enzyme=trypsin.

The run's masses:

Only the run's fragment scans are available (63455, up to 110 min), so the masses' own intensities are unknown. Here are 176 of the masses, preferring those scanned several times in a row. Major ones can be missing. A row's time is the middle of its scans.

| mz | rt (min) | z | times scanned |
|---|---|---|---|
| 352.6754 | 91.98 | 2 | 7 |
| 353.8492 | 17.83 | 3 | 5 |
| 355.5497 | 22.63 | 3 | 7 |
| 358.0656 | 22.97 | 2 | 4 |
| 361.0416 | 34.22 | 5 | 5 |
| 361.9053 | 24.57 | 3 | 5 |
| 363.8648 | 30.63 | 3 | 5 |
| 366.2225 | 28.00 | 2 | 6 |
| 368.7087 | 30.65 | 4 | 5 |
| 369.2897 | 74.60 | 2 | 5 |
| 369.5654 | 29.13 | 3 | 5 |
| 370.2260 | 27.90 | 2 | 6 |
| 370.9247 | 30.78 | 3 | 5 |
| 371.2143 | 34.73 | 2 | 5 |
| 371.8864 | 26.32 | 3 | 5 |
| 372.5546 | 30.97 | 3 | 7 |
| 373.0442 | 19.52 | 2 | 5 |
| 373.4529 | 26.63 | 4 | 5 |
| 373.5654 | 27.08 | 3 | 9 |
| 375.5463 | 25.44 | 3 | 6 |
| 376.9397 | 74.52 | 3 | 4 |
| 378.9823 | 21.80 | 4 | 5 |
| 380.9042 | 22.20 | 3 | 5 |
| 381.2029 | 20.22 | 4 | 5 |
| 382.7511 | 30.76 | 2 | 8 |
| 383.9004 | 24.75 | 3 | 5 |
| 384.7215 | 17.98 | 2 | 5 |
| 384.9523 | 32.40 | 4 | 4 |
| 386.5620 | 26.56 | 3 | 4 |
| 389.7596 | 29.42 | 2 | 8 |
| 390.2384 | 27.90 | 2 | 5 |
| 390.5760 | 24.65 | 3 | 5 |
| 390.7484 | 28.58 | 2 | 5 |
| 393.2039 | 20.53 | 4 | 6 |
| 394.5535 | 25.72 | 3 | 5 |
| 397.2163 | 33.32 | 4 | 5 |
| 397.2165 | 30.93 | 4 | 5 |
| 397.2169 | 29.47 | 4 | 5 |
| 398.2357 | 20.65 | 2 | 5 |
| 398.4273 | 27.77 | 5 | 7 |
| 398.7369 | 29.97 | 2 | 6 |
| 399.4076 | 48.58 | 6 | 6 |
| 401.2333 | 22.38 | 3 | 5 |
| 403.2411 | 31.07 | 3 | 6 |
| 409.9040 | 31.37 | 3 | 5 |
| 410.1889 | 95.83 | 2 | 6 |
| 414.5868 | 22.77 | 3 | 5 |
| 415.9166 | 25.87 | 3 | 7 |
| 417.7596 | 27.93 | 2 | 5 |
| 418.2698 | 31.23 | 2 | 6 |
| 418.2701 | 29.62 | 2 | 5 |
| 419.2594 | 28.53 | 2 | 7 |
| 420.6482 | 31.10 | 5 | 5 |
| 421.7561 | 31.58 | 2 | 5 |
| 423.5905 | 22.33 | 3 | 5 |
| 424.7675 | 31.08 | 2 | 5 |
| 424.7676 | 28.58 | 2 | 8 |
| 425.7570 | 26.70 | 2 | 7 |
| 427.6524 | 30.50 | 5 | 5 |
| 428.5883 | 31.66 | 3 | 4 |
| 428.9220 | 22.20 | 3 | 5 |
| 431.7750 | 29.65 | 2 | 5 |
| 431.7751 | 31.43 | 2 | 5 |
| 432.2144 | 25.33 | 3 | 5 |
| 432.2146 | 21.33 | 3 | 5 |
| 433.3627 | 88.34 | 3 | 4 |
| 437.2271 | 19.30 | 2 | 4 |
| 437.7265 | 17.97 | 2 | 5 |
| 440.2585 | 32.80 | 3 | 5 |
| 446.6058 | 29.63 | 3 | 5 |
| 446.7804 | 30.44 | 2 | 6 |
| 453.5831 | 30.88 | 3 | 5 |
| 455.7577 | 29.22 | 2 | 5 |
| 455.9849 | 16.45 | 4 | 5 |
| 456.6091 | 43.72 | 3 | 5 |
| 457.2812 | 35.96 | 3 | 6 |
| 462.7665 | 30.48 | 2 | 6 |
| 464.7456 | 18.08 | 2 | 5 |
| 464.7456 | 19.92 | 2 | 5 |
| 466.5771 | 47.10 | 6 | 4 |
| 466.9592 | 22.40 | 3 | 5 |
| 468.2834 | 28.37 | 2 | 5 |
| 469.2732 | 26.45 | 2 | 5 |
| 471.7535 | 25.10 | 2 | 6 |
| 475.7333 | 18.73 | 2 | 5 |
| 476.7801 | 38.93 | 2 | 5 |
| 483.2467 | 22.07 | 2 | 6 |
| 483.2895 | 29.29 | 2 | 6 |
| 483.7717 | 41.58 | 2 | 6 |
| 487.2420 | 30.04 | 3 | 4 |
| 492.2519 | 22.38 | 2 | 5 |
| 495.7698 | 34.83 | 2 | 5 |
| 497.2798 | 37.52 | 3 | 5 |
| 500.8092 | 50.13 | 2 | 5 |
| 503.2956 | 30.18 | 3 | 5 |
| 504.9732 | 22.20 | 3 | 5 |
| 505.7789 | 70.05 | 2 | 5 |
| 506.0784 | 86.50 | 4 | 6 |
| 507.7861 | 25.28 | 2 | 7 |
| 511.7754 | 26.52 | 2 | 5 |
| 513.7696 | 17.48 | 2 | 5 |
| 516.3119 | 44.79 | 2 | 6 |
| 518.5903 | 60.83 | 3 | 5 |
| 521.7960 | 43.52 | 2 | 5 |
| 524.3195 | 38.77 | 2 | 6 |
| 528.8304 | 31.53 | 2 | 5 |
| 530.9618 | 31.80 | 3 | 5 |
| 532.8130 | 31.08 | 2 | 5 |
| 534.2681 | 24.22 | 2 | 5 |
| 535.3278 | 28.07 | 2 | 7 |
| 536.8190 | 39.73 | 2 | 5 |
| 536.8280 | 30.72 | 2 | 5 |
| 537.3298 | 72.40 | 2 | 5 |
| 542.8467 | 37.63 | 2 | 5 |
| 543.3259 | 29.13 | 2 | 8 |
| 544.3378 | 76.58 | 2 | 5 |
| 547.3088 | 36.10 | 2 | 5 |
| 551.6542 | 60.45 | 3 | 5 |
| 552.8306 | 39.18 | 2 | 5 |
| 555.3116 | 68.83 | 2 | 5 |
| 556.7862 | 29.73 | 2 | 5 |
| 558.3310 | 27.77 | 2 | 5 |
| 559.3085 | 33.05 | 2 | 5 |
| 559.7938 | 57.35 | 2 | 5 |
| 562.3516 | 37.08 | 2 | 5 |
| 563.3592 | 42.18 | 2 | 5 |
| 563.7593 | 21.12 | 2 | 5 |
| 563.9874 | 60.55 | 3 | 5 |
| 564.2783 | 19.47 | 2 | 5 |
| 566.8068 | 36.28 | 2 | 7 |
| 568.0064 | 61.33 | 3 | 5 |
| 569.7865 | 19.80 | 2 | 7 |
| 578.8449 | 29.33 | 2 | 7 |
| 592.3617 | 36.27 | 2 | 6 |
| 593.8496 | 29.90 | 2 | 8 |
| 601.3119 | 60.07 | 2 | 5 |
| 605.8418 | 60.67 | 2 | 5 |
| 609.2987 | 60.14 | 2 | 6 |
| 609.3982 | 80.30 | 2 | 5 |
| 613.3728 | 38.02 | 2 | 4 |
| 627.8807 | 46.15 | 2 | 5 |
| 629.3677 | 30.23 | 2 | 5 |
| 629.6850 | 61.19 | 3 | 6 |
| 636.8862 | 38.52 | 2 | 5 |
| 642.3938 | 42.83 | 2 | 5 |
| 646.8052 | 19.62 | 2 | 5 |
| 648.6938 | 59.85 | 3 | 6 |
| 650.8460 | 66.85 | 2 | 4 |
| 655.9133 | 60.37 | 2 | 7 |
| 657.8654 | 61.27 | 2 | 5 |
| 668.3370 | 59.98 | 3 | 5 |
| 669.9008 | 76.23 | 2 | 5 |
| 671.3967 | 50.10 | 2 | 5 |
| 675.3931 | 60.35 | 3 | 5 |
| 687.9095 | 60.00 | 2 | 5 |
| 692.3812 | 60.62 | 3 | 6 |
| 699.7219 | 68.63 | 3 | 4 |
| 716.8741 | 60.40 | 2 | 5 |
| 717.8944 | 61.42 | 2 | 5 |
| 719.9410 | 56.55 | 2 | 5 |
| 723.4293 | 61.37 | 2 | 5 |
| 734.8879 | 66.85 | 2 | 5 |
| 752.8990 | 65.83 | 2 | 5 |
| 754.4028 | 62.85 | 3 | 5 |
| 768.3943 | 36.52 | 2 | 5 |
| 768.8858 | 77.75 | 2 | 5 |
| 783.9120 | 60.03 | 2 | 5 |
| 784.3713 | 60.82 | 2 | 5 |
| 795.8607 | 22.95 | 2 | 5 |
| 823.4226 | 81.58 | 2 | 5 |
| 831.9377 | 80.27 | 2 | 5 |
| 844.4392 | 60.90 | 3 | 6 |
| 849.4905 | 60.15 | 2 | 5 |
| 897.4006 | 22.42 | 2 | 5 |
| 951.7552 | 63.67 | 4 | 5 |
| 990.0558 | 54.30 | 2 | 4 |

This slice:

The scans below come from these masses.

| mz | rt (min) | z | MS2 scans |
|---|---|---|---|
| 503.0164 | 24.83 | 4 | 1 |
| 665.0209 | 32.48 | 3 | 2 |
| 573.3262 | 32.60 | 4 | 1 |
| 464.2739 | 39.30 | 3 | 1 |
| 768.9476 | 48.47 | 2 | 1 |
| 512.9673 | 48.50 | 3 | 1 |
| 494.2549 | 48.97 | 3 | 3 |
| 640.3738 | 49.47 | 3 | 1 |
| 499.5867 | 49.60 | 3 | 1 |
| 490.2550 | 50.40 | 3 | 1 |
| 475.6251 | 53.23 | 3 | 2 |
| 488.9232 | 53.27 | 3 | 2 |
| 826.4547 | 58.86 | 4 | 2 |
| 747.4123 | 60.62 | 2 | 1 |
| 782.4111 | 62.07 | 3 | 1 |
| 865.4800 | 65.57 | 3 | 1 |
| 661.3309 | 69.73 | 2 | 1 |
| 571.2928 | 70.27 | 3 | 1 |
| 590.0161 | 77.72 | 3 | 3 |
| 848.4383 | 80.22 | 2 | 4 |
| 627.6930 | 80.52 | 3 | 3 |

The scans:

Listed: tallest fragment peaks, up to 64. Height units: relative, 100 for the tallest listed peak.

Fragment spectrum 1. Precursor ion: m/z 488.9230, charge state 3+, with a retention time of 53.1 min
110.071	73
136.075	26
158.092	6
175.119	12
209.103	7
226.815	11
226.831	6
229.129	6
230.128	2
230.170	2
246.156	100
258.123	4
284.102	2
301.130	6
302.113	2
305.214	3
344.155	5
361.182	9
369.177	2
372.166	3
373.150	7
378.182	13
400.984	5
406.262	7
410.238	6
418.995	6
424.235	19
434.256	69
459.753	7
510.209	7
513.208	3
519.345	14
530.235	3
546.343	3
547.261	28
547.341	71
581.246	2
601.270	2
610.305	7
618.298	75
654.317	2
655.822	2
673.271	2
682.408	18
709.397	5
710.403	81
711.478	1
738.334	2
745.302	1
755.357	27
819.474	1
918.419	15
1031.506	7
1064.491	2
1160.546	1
What it could be:
- [TMTpro]-EIYHAWDAR (99%)
Peak annotations:
175.119  y1 +R
246.156  y2 +A
361.182  y3 +D
547.261  y4 +W
618.298  y5 +A
755.357  y6 +H
378.182  y6(2+)
918.419  y7 +Y
1031.506  y8 +I
434.256  b1 +[TMTpro]-E
547.341  b2 +I
710.403  b3 +Y
424.235  b4(2+) +H
459.753  b5(2+) +A
610.305  b7(2+) +WD
158.092  y1-NH3
229.129  y2-NH3
344.155  y3-NH3
530.235  y4-NH3
601.270  y5-NH3
738.334  y6-NH3
369.177  y6-H2O(2+)
406.262  a1
519.345  a2
682.408  a3
209.103  int HA
230.128  int AW-CO
258.123  int AW
301.130  int YH
302.113  int WD
372.166  int YHA
373.150  int AWD
510.209  int HAWD
110.071  imm H
136.075  imm Y
305.214  whole tag

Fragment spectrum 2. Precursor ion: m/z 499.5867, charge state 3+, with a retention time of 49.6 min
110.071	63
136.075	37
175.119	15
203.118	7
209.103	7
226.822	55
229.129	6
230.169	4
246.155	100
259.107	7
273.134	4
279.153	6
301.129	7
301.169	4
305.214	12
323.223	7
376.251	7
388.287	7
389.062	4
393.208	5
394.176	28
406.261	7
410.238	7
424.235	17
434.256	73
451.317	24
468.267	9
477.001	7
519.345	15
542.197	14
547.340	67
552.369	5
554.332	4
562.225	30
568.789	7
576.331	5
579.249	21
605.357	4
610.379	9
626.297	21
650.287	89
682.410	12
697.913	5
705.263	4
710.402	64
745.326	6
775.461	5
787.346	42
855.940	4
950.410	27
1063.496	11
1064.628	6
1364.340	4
Compared with scan 1, the neutral mass is about 31.99 Da heavier. Shared peaks include scan 1's b1, b2, b3, b4(2+), y1 and y2. Shifted by that mass, divided by the ion's charge: scan 1's b7(2+) to 626.297, y4 to 579.249, y5 to 650.287, y6 to 787.346, y6(2+) to 394.176.
What it could be:
- [TMTpro]-EIYHAW[Dioxidation]DAR (90%)
Peak annotations:
175.119  y1 +R
246.155  y2 +A
579.249  y4 +W[Dioxidation]D
650.287  y5 +A
787.346  y6 +H
394.176  y6(2+)
950.410  y7 +Y
1063.496  y8 +I
434.256  b1 +[TMTpro]-E
547.340  b2 +I
710.402  b3 +Y
424.235  b4(2+) +H
568.789  b6(2+) +AW[Dioxidation]
626.297  b7(2+) +D
229.129  y2-NH3
562.225  y4-NH3
406.261  a1
519.345  a2
682.410  a3
209.103  int HA
273.134  int YH-CO
301.129  int YH
542.197  int HAW[Dioxidation]D
110.071  imm H
136.075  imm Y
305.214  whole tag

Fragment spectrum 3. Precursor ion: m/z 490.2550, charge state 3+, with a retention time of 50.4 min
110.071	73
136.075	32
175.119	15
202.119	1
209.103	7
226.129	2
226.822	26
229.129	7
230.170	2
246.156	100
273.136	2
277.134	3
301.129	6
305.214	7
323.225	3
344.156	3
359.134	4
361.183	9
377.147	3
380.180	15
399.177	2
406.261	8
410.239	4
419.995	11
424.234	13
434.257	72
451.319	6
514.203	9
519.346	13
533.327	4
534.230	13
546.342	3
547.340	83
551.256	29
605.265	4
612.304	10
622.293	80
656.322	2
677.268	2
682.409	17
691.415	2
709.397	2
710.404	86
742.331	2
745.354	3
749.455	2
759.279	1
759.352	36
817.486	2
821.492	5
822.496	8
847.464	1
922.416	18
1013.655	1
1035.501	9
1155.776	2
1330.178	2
Against scan 1, this peptide measures about 4.00 Da heavier. The peaks in common include scan 1's b1, b2, b3, b4(2+), y1, y2 and y3. Moved by the same mass, divided by the ion's charge: scan 1's b7(2+) to 612.304, y4 to 551.256, y5 to 622.293, y6 to 759.352, y6(2+) to 380.180.
What it could be:
- [TMTpro]-EIYHAW[Trp->Kynurenin]DAR (90%)
Peak annotations:
175.119  y1 +R
246.156  y2 +A
361.183  y3 +D
551.256  y4 +W[Trp->Kynurenin]
622.293  y5 +A
759.352  y6 +H
380.180  y6(2+)
922.416  y7 +Y
1035.501  y8 +I
434.257  b1 +[TMTpro]-E
547.340  b2 +I
710.404  b3 +Y
847.464  b4 +H
424.234  b4(2+)
612.304  b7(2+) +AW[Trp->Kynurenin]D
229.129  y2-NH3
344.156  y3-NH3
534.230  y4-NH3
605.265  y5-NH3
742.331  y6-NH3
406.261  a1
519.346  a2
682.409  a3
209.103  int HA
273.136  int YH-CO
301.129  int YH
377.147  int AW[Trp->Kynurenin]D
399.177  int HAW[Trp->Kynurenin]
514.203  int HAW[Trp->Kynurenin]D
110.071  imm H
136.075  imm Y
305.214  whole tag

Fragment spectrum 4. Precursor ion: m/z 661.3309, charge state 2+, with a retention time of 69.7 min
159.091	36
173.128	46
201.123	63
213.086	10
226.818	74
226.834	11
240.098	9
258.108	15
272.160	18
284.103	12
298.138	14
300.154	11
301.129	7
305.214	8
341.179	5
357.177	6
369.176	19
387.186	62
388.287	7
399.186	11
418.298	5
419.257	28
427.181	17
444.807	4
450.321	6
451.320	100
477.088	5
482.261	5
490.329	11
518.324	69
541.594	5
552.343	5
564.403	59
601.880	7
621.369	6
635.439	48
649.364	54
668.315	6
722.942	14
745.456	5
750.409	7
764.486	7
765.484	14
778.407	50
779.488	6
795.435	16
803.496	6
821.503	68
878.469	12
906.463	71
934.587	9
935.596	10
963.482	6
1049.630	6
What it could be:
- [TMTpro]-NVMEQWNP (60%)
Peak annotations:
419.257  b1 +[TMTpro]-N
518.324  b2 +V
649.364  b3 +M
778.407  b4 +E
906.463  b5 +Q
213.086  y2-NH3
490.329  a2
621.369  a3
750.409  a4
878.469  a5
159.091  imm W
305.214  whole tag

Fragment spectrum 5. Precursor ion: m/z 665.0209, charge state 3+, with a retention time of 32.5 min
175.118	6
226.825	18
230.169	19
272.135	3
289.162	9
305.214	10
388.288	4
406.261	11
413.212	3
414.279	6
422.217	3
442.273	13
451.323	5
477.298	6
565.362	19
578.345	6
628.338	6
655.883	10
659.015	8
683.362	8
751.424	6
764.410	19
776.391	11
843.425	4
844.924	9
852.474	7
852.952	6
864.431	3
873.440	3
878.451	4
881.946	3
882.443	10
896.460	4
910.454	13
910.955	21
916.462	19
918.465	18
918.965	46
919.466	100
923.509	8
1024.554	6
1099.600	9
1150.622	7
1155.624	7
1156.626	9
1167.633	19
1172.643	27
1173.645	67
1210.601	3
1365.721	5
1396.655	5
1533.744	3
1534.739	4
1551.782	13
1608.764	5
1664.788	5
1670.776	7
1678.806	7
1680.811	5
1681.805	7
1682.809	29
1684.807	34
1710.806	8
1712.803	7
What it could be:
- [TMTpro]-HGESQWNK[TMTpro]ENR (99%)
Peak annotations:
175.118  y1 +R
289.162  y2 +N
1150.622  y6
1365.721  y8 +SQ
683.362  y8(2+)
1551.782  y10 +GE
776.391  y10(2+)
442.273  b1 +[TMTpro]-H
628.338  b3 +GE
843.425  b5 +SQ
422.217  b5(2+)
852.952  b9(2+)
272.135  y2-NH3
1534.739  y10-NH3
413.212  b5-H2O(2+)
414.279  a1
659.015  prec-H2O(3+)
305.214  whole tag
Likely also present: [TMTpro]-TATADNK[TMTpro] [z=2] - b2 477.298, y2 565.362, b3 578.345, y4 751.424, b5 764.410, y5 852.474, b6 878.451, y6 923.509

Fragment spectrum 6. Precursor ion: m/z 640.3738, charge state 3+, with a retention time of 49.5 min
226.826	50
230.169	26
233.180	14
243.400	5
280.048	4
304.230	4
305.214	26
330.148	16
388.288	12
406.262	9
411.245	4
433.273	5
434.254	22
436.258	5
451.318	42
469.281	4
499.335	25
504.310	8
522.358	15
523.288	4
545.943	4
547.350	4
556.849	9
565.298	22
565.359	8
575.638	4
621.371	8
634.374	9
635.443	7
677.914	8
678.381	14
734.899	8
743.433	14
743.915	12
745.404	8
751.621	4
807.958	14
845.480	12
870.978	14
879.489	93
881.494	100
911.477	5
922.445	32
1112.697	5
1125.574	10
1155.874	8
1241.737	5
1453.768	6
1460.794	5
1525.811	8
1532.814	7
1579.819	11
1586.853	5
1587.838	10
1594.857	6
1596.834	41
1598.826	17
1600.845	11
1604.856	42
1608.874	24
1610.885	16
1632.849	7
What it could be:
- [TMTpro]-EMIEDK[TMTpro]NK[TMTpro] (99%)
Peak annotations:
451.318  y1 +K[TMTpro]
565.359  y2 +N
499.335  y3(2+) +K[TMTpro]
1112.697  y4 +D
556.849  y4(2+)
1241.737  y5 +E
621.371  y5(2+)
677.914  y6(2+) +I
743.433  y7(2+) +M
434.254  b1 +[TMTpro]-E
565.298  b2 +M
678.381  b3 +I
922.445  b5 +ED
734.899  b7(2+) +K[TMTpro]N
547.350  y2-H2O
406.262  a1
634.374  prec-H2O(3+)
305.214  whole tag

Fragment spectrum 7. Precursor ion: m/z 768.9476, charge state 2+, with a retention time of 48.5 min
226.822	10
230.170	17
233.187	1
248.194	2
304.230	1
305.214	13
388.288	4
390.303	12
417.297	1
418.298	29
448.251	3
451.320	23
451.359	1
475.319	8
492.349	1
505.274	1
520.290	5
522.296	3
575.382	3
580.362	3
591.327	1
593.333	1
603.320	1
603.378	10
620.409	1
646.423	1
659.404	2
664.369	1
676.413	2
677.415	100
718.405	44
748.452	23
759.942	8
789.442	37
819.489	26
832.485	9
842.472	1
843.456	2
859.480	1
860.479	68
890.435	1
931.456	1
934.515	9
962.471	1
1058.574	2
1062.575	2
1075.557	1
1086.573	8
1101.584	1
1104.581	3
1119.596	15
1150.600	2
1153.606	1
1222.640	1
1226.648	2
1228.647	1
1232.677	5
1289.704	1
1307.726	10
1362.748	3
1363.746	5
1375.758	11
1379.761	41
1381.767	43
What it could be:
- [TMTpro]-LGQDAAPEK[TMTpro] (99%)
Peak annotations:
451.320  y1 +K[TMTpro]
580.362  y2 +E
677.415  y3 +P
748.452  y4 +A
819.489  y5 +A
934.515  y6 +D
1062.575  y7 +Q
1119.596  y8 +G
418.298  b1 +[TMTpro]-L
475.319  b2 +G
603.378  b3 +Q
718.405  b4 +D
789.442  b5 +A
860.479  b6 +A
1086.573  b8 +PE
659.404  y3-H2O
1101.584  y8-H2O
842.472  b6-H2O
843.456  b6-NH3
390.303  a1
575.382  a3
832.485  a6
1058.574  a8
759.942  prec-H2O(2+)
305.214  whole tag

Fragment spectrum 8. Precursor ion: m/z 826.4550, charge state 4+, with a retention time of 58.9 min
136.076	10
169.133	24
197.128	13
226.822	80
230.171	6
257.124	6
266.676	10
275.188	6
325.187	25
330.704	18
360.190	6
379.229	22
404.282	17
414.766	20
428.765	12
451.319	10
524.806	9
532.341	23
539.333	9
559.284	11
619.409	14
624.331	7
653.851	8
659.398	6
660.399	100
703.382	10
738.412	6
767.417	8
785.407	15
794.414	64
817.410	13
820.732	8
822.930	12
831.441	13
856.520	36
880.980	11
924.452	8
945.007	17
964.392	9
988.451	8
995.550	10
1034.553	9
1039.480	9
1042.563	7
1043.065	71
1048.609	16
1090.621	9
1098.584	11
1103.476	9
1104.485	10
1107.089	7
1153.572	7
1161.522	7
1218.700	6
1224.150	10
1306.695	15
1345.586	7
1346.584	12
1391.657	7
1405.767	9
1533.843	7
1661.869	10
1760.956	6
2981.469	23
What it could be:
- [TMTpro]-VQQPVYAQPVQVQQVEEPK[TMTpro]ENTR (99%)
Peak annotations:
1048.609  y6
524.806  y6(2+)
1306.695  y8 +EE
653.851  y8(2+)
1405.767  y9 +V
703.382  y9(2+)
1533.843  y10 +Q
767.417  y10(2+)
1661.869  y11 +Q
831.441  y11(2+)
1760.956  y12 +V
880.980  y12(2+)
945.007  y13(2+) +Q
1043.065  y15(2+) +PV
1107.089  y16(2+) +Q
738.412  y16(3+)
1224.150  y18(2+) +YA
404.282  b1 +[TMTpro]-V
532.341  b2 +Q
660.399  b3 +Q
856.520  b5 +PV
1090.621  b7 +YA
1218.700  b8 +Q
822.930  y11-NH3(2+)
1034.553  y15-NH3(2+)
1098.584  y16-NH3(2+)
169.133  int PV-CO
197.128  int PV
257.124  int QQ
325.187  int QPV
360.190  int PVY
559.284  int PVYAQ
136.076  imm Y

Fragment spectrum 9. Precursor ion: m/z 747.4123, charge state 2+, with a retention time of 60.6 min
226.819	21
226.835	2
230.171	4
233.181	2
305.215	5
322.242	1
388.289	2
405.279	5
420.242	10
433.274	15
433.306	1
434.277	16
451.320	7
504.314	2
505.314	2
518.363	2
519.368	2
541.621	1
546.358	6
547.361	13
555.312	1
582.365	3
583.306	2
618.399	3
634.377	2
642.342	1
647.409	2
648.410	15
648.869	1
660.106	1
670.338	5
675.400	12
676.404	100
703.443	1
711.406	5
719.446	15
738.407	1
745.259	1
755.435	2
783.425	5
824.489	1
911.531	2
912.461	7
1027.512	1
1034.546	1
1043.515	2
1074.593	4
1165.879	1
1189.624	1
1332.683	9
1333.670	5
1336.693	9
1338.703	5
What it could be:
- [TMTpro]-DYSIEMK[TMTpro] (99%)
Peak annotations:
451.320  y1 +K[TMTpro]
582.365  y2 +M
711.406  y3 +E
824.489  y4 +I
911.531  y5 +S
1074.593  y6 +Y
420.242  b1 +[TMTpro]-D
583.306  b2 +Y
670.338  b3 +S
783.425  b4 +I
912.461  b5 +E
1043.515  b6 +M
555.312  a2
642.342  a3
738.407  prec-H2O(2+)
305.215  whole tag

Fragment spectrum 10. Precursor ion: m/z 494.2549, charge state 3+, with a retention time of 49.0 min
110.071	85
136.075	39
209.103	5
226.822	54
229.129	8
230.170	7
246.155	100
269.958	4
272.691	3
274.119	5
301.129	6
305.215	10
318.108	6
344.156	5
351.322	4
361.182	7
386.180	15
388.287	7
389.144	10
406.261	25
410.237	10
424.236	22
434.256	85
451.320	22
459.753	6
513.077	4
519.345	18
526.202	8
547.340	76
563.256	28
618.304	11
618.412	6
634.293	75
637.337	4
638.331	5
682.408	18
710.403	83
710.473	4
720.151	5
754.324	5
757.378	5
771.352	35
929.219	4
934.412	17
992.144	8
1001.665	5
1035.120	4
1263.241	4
Relative to scan 1, the neutral mass is about 16.00 Da heavier. Recurring here: scan 1's b1, b2, b3, b4(2+), b5(2+), y2 and y3. Shifted by that mass, divided by the ion's charge: scan 1's b7(2+) to 618.304, y4 to 563.256, y5 to 634.293, y6 to 771.352, y6(2+) to 386.180.
What it could be:
- [TMTpro]-EIYHAW[Oxidation]DAR (90%)
Peak annotations:
246.155  y2 +AR
361.182  y3 +D
563.256  y4 +W[Oxidation]
634.293  y5 +A
771.352  y6 +H
386.180  y6(2+)
934.412  y7 +Y
434.256  b1 +[TMTpro]-E
547.340  b2 +I
710.403  b3 +Y
424.236  b4(2+) +H
459.753  b5(2+) +A
618.304  b7(2+) +W[Oxidation]D
229.129  y2-NH3
344.156  y3-NH3
754.324  y6-NH3
406.261  a1
519.345  a2
682.408  a3
209.103  int HA
274.119  int AW[Oxidation]
301.129  int YH
318.108  int W[Oxidation]D
389.144  int AW[Oxidation]D
526.202  int HAW[Oxidation]D
110.071  imm H
136.075  imm Y
305.215  whole tag

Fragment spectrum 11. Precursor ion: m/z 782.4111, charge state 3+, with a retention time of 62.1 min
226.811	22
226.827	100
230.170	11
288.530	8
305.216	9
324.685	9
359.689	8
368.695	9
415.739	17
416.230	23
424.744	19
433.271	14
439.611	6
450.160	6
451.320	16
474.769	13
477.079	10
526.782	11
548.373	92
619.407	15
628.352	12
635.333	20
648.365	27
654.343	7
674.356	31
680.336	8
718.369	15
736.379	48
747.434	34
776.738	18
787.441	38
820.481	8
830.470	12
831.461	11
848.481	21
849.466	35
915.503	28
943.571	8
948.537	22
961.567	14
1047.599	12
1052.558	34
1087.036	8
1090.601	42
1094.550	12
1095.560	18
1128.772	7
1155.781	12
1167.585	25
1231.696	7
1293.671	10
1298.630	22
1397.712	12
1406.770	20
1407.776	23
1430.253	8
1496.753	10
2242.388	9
What it could be:
- [TMTpro]-DSGATIVVMDHQLSGVQQR (99%)
Peak annotations:
674.356  y6
787.441  y7 +L
915.503  y8 +Q
1052.558  y9 +H
526.782  y9(2+)
1167.585  y10 +D
1298.630  y11 +M
1397.712  y12 +V
1496.753  y13 +V
635.333  b4
736.379  b5 +T
849.466  b6 +I
948.537  b7 +V
1047.599  b8 +V
1293.671  b10 +MD
718.369  b5-H2O
831.461  b6-H2O
776.738  prec-NH3(3+)
305.216  whole tag

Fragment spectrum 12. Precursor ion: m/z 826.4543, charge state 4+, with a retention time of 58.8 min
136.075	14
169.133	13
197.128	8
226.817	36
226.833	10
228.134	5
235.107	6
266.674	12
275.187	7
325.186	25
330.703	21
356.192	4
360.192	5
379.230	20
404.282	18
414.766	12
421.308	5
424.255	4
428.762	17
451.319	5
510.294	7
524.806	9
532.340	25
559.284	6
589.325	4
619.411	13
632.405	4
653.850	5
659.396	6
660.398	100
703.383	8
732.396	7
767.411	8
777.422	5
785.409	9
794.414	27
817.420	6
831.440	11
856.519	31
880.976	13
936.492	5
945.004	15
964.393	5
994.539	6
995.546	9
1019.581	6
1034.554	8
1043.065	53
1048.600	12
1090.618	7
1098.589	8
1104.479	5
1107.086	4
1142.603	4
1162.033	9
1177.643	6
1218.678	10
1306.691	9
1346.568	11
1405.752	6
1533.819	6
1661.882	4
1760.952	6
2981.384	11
The same precursor as scan 8 and at about the same time. Shared peaks include scan 8's y10(2+), y11, y11(2+), y12, y12(2+), y13(2+), y15(2+) and y16(2+).
What it could be:
- [TMTpro]-VQQPVYAQPVQVQQVEEPK[TMTpro]ENTR (99%)
Peak annotations:
1048.600  y6
524.806  y6(2+)
1177.643  y7 +E
589.325  y7(2+)
1306.691  y8 +E
653.850  y8(2+)
1405.752  y9 +V
703.383  y9(2+)
1533.819  y10 +Q
767.411  y10(2+)
1661.882  y11 +Q
831.440  y11(2+)
1760.952  y12 +V
880.976  y12(2+)
945.004  y13(2+) +Q
994.539  y14(2+) +V
1043.065  y15(2+) +P
1107.086  y16(2+) +Q
1142.603  y17(2+) +A
404.282  b1 +[TMTpro]-V
532.340  b2 +Q
660.398  b3 +Q
856.519  b5 +PV
1019.581  b6 +Y
1090.618  b7 +A
1218.678  b8 +Q
936.492  y13-NH3(2+)
1034.554  y15-NH3(2+)
1098.589  y16-NH3(2+)
632.405  a3
169.133  int PV-CO
197.128  int PV
228.134  int VQ
235.107  int YA
325.186  int QPV
356.192  int QVQ
360.192  int PVY
424.255  int PVQV
559.284  int PVYAQ
136.075  imm Y

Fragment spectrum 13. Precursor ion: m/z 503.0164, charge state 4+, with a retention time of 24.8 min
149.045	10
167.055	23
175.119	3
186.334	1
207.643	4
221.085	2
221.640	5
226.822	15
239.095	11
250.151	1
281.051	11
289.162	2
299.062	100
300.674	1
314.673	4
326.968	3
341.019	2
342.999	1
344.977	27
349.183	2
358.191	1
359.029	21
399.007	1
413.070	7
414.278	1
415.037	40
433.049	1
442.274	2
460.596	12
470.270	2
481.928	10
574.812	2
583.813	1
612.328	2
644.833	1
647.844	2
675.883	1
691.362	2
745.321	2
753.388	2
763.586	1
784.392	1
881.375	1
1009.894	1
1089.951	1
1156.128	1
What it could be:
- [TMTpro]-HGESQW[Oxidation]NK[TMTpro]ENR (40%)
Peak annotations:
175.119  y1 +R
289.162  y2 +N
583.813  y6(2+)
647.844  y7(2+) +Q
691.362  y8(2+) +S
784.392  y10(2+) +GE
442.274  b1 +[TMTpro]-H
221.640  b1(2+)
250.151  b2(2+) +G
314.673  b3(2+) +E
358.191  b4(2+) +S
574.812  y6-H2O(2+)
349.183  b4-H2O(2+)
414.278  a1

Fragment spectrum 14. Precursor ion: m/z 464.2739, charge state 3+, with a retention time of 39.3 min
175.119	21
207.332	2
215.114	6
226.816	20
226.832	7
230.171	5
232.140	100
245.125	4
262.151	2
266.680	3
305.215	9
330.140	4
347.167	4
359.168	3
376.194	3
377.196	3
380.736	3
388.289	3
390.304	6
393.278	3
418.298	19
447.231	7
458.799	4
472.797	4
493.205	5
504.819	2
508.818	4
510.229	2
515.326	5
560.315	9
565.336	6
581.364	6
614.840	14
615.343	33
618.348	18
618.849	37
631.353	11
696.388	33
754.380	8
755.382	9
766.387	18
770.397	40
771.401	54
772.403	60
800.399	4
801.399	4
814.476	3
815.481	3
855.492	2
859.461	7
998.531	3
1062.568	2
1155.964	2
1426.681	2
What it could be:
- [TMTpro]-ARVEALANSR (99%)
Peak annotations:
175.119  y1 +R
262.151  y2 +S
376.194  y3 +N
447.231  y4 +A
560.315  y5 +L
631.353  y6 +A
859.461  y8 +VE
266.680  b2(2+) +[TMTpro]-AR
380.736  b4(2+) +VE
472.797  b6(2+) +AL
565.336  b8(2+) +AN
245.125  y2-NH3
359.168  y3-NH3
215.114  y4-H2O(2+)
998.531  y9-NH3
515.326  b2-NH3
814.476  b5-NH3
305.215  whole tag

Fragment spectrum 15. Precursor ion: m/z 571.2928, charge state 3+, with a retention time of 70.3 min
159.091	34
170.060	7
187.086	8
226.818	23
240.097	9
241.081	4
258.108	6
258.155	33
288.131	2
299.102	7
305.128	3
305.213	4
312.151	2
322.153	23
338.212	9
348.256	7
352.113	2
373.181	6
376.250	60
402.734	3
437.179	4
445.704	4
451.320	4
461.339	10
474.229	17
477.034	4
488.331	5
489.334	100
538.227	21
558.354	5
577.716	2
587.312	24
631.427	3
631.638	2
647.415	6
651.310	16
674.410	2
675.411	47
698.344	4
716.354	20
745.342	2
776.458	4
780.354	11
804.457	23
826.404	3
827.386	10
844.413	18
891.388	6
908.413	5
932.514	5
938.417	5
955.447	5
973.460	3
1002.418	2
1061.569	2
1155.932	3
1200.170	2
What it could be:
- [TMTpro]-AIWEQELTDM[Oxidation]R (99%)
Peak annotations:
322.153  y2 +M[Oxidation]R
437.179  y3 +D
538.227  y4 +T
651.310  y5 +L
780.354  y6 +E
908.413  y7 +Q
376.250  b1 +[TMTpro]-A
489.334  b2 +I
675.411  b3 +W
804.457  b4 +E
932.514  b5 +Q
258.155  y2-CH4SO
305.128  y2-NH3
373.181  y3-CH4SO
474.229  y4-CH4SO
587.312  y5-CH4SO
716.354  y6-CH4SO
844.413  y7-CH4SO
891.388  y7-NH3
445.704  y7-H2O(2+)
973.460  y8-CH4SO
348.256  a1
461.339  a2
647.415  a3
776.458  a4
240.097  int EQ-H2O
258.108  int EQ
159.091  imm W
305.213  whole tag

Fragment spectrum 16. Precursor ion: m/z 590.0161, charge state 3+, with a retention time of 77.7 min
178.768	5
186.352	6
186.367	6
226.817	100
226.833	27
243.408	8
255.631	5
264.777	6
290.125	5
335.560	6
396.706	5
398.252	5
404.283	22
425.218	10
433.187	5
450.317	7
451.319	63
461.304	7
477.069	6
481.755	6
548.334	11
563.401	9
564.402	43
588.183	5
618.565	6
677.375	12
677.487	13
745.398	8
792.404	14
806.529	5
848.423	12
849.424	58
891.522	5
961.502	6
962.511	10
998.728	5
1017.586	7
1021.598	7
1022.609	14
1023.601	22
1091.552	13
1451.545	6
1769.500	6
What it could be:
- [TMTpro]-VGSEN[Deamidated]GLELLK[TMTpro] (99%)
Peak annotations:
451.319  y1 +K[TMTpro]
564.402  y2 +L
677.487  y3 +L
806.529  y4 +E
404.283  b1 +[TMTpro]-V
461.304  b2 +G
548.334  b3 +S
677.375  b4 +E
792.404  b5 +N[Deamidated]
849.424  b6 +G
962.511  b7 +L
1091.552  b8 +E

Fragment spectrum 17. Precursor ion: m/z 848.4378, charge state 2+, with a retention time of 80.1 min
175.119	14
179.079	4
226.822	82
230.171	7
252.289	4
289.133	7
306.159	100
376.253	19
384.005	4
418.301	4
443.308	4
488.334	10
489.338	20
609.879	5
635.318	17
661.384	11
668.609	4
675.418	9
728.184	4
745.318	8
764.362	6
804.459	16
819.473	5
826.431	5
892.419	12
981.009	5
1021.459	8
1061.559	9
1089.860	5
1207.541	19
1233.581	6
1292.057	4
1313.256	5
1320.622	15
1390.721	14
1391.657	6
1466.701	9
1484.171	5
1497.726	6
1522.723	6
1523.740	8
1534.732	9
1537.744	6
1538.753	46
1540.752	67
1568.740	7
Compared with scan 15, this peptide measures about 16.00 Da lighter. The peaks in common include that scan's b1, b2, b3 and b4. Moved by the same mass: scan 15's y2 to 306.159, y5 to 635.318, y6 to 764.362, y7 to 892.419.
What it could be:
- [TMTpro]-AIWEQELTDMR (99%)
Peak annotations:
175.119  y1 +R
306.159  y2 +M
635.318  y5 +LTD
764.362  y6 +E
892.419  y7 +Q
1021.459  y8 +E
1207.541  y9 +W
1320.622  y10 +I
376.253  b1 +[TMTpro]-A
489.338  b2 +I
675.418  b3 +W
804.459  b4 +E
1061.559  b6 +QE
1390.721  b9 +LTD
289.133  y2-NH3

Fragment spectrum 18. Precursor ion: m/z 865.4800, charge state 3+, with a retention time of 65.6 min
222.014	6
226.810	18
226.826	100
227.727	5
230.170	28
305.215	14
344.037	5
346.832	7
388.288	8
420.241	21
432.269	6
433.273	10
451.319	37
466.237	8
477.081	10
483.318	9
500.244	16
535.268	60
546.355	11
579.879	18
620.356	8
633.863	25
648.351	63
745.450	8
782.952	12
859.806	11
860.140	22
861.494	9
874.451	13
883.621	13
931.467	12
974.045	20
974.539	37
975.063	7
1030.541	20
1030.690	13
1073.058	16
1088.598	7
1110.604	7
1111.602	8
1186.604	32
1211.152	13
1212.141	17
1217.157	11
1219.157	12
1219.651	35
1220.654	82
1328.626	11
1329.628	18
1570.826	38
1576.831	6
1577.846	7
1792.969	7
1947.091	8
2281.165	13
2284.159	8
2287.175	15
What it could be:
- [TMTpro]-DDLPEGVYNEQFK[TMTpro]K[TMTpro] (99%)
Peak annotations:
451.319  y1 +K[TMTpro]
883.621  y2 +K[TMTpro]
1030.690  y3 +F
579.879  y4(2+) +Q
782.952  y7(2+) +YNE
1947.091  y11
974.045  y11(2+)
420.241  b1 +[TMTpro]-D
535.268  b2 +D
648.351  b3 +L
874.451  b5 +PE
931.467  b6 +G
1030.541  b7 +V
620.356  a3
859.806  prec-NH3(3+)
305.215  whole tag
860.140  prec-NH3(3+) 13C
974.539  y11(2+) 13C

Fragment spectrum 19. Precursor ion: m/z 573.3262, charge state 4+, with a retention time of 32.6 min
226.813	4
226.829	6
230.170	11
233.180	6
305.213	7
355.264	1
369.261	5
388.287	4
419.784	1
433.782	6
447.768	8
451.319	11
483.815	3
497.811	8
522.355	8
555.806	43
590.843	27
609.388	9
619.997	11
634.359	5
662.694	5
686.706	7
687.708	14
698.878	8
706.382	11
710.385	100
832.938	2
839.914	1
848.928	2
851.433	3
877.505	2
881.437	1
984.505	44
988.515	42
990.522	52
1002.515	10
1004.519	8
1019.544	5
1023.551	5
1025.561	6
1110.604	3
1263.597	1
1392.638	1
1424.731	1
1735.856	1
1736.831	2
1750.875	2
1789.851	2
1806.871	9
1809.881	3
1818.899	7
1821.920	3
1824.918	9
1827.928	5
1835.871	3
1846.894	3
What it could be:
- [TMTpro]-K[TMTpro]EQADSERESAK[TMTpro] (99%)
Peak annotations:
451.319  y1 +K[TMTpro]
522.355  y2 +A
609.388  y3 +S
447.768  y5(2+) +RE
1110.604  y7 +SE
555.806  y7(2+)
1424.731  y10 +QAD
369.261  b1(2+) +[TMTpro]-K[TMTpro]
433.782  b2(2+) +E
497.811  b3(2+) +Q
590.843  b5(2+) +AD
634.359  b6(2+) +S
698.878  b7(2+) +E
877.505  y5-NH3
832.938  b9-NH3(2+)
305.213  whole tag

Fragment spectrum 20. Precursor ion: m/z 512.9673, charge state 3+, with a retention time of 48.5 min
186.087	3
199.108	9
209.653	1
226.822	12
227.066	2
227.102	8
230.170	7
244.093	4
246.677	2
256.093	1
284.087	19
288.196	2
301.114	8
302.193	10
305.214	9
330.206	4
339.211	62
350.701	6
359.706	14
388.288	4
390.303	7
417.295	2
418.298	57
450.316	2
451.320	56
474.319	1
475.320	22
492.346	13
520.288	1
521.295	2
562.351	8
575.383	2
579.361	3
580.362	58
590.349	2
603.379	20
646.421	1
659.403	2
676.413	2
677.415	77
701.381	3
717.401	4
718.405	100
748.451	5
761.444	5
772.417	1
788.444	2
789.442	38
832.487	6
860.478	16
Same neutral mass as scan 7, in a different charge state and at about the same time. Shared peaks include that scan's b3, b4, b5, b6, y1, y2, y3 and y4.
What it could be:
- [TMTpro]-LGQDAAPEK[TMTpro] (99%)
Peak annotations:
451.320  y1 +K[TMTpro]
580.362  y2 +E
677.415  y3 +P
339.211  y3(2+)
748.451  y4 +A
418.298  b1 +[TMTpro]-L
475.320  b2 +G
603.379  b3 +Q
718.405  b4 +D
789.442  b5 +A
860.478  b6 +A
562.351  y2-H2O
659.403  y3-H2O
330.206  y3-H2O(2+)
701.381  b4-NH3
772.417  b5-NH3
390.303  a1
575.383  a3
761.444  a5
832.487  a6
186.087  int GQ
199.108  int PE-CO
227.102  int PE
244.093  int QD
301.114  int GQD
305.214  whole tag

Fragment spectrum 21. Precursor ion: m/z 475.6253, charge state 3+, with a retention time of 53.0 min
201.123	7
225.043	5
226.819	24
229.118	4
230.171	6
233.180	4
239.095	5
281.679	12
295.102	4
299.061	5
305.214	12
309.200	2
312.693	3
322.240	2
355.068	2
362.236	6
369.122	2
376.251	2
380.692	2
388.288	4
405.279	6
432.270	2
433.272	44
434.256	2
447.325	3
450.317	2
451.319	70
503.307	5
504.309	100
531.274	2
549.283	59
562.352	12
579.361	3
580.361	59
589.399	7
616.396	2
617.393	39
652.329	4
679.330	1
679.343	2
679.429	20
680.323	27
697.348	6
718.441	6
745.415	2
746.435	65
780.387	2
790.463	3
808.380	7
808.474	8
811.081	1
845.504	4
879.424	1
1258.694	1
What it could be:
- [TMTpro]-QALEVEK[TMTpro] (99%)
Peak annotations:
451.319  y1 +K[TMTpro]
580.361  y2 +E
679.429  y3 +V
808.474  y4 +E
433.272  b1 +[TMTpro]-Q
504.309  b2 +A
617.393  b3 +L
746.435  b4 +E
845.504  b5 +V
562.352  y2-H2O
281.679  y2-H2O(2+)
790.463  y4-H2O
405.279  a1
589.399  a3
718.441  a4
201.123  int EV-CO
229.118  int EV
305.214  whole tag

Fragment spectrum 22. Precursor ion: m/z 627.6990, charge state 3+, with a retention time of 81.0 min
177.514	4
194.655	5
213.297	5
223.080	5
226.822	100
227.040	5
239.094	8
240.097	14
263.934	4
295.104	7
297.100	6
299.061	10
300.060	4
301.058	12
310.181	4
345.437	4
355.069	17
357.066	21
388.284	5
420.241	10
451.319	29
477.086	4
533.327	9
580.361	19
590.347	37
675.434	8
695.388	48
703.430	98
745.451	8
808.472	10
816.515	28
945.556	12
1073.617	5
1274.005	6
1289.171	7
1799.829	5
What it could be:
- [TMTpro]-DLGLIEQIDEK[TMTpro] (99%)
Peak annotations:
451.319  y1 +K[TMTpro]
580.361  y2 +E
695.388  y3 +D
808.472  y4 +I
420.241  b1 +[TMTpro]-D
533.327  b2 +L
590.347  b3 +G
703.430  b4 +L
816.515  b5 +I
945.556  b6 +E
1073.617  b7 +Q
675.434  a4

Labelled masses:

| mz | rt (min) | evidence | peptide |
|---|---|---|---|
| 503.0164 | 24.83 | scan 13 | [TMTpro]-HGESQW[Oxidation]NK[TMTpro]ENR (only a guess) |
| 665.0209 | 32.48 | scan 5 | [TMTpro]-HGESQWNK[TMTpro]ENR |
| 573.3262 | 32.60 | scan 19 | [TMTpro]-K[TMTpro]EQADSERESAK[TMTpro] |
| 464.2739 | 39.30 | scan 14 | [TMTpro]-ARVEALANSR |
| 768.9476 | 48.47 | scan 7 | [TMTpro]-LGQDAAPEK[TMTpro] |
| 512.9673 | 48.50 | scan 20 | [TMTpro]-LGQDAAPEK[TMTpro] |
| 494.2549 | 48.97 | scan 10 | [TMTpro]-EIYHAW[Oxidation]DAR |
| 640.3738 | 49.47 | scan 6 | [TMTpro]-EMIEDK[TMTpro]NK[TMTpro] |
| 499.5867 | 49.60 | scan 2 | [TMTpro]-EIYHAW[Dioxidation]DAR |
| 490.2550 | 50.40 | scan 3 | [TMTpro]-EIYHAW[Trp->Kynurenin]DAR |
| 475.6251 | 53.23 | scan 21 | [TMTpro]-QALEVEK[TMTpro] |
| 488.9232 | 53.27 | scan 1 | [TMTpro]-EIYHAWDAR |
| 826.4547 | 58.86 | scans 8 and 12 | [TMTpro]-VQQPVYAQPVQVQQVEEPK[TMTpro]ENTR |
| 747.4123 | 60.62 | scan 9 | [TMTpro]-DYSIEMK[TMTpro] |
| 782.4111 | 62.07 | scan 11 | [TMTpro]-DSGATIVVMDHQLSGVQQR |
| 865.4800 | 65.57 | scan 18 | [TMTpro]-DDLPEGVYNEQFK[TMTpro]K[TMTpro] |
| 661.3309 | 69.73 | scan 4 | [TMTpro]-NVMEQWNP (uncertain) |
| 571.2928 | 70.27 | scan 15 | [TMTpro]-AIWEQELTDM[Oxidation]R |
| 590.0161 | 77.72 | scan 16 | [TMTpro]-VGSEN[Deamidated]GLELLK[TMTpro] |
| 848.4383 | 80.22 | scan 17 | [TMTpro]-AIWEQELTDMR |
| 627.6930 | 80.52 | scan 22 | [TMTpro]-DLGLIEQIDEK[TMTpro] |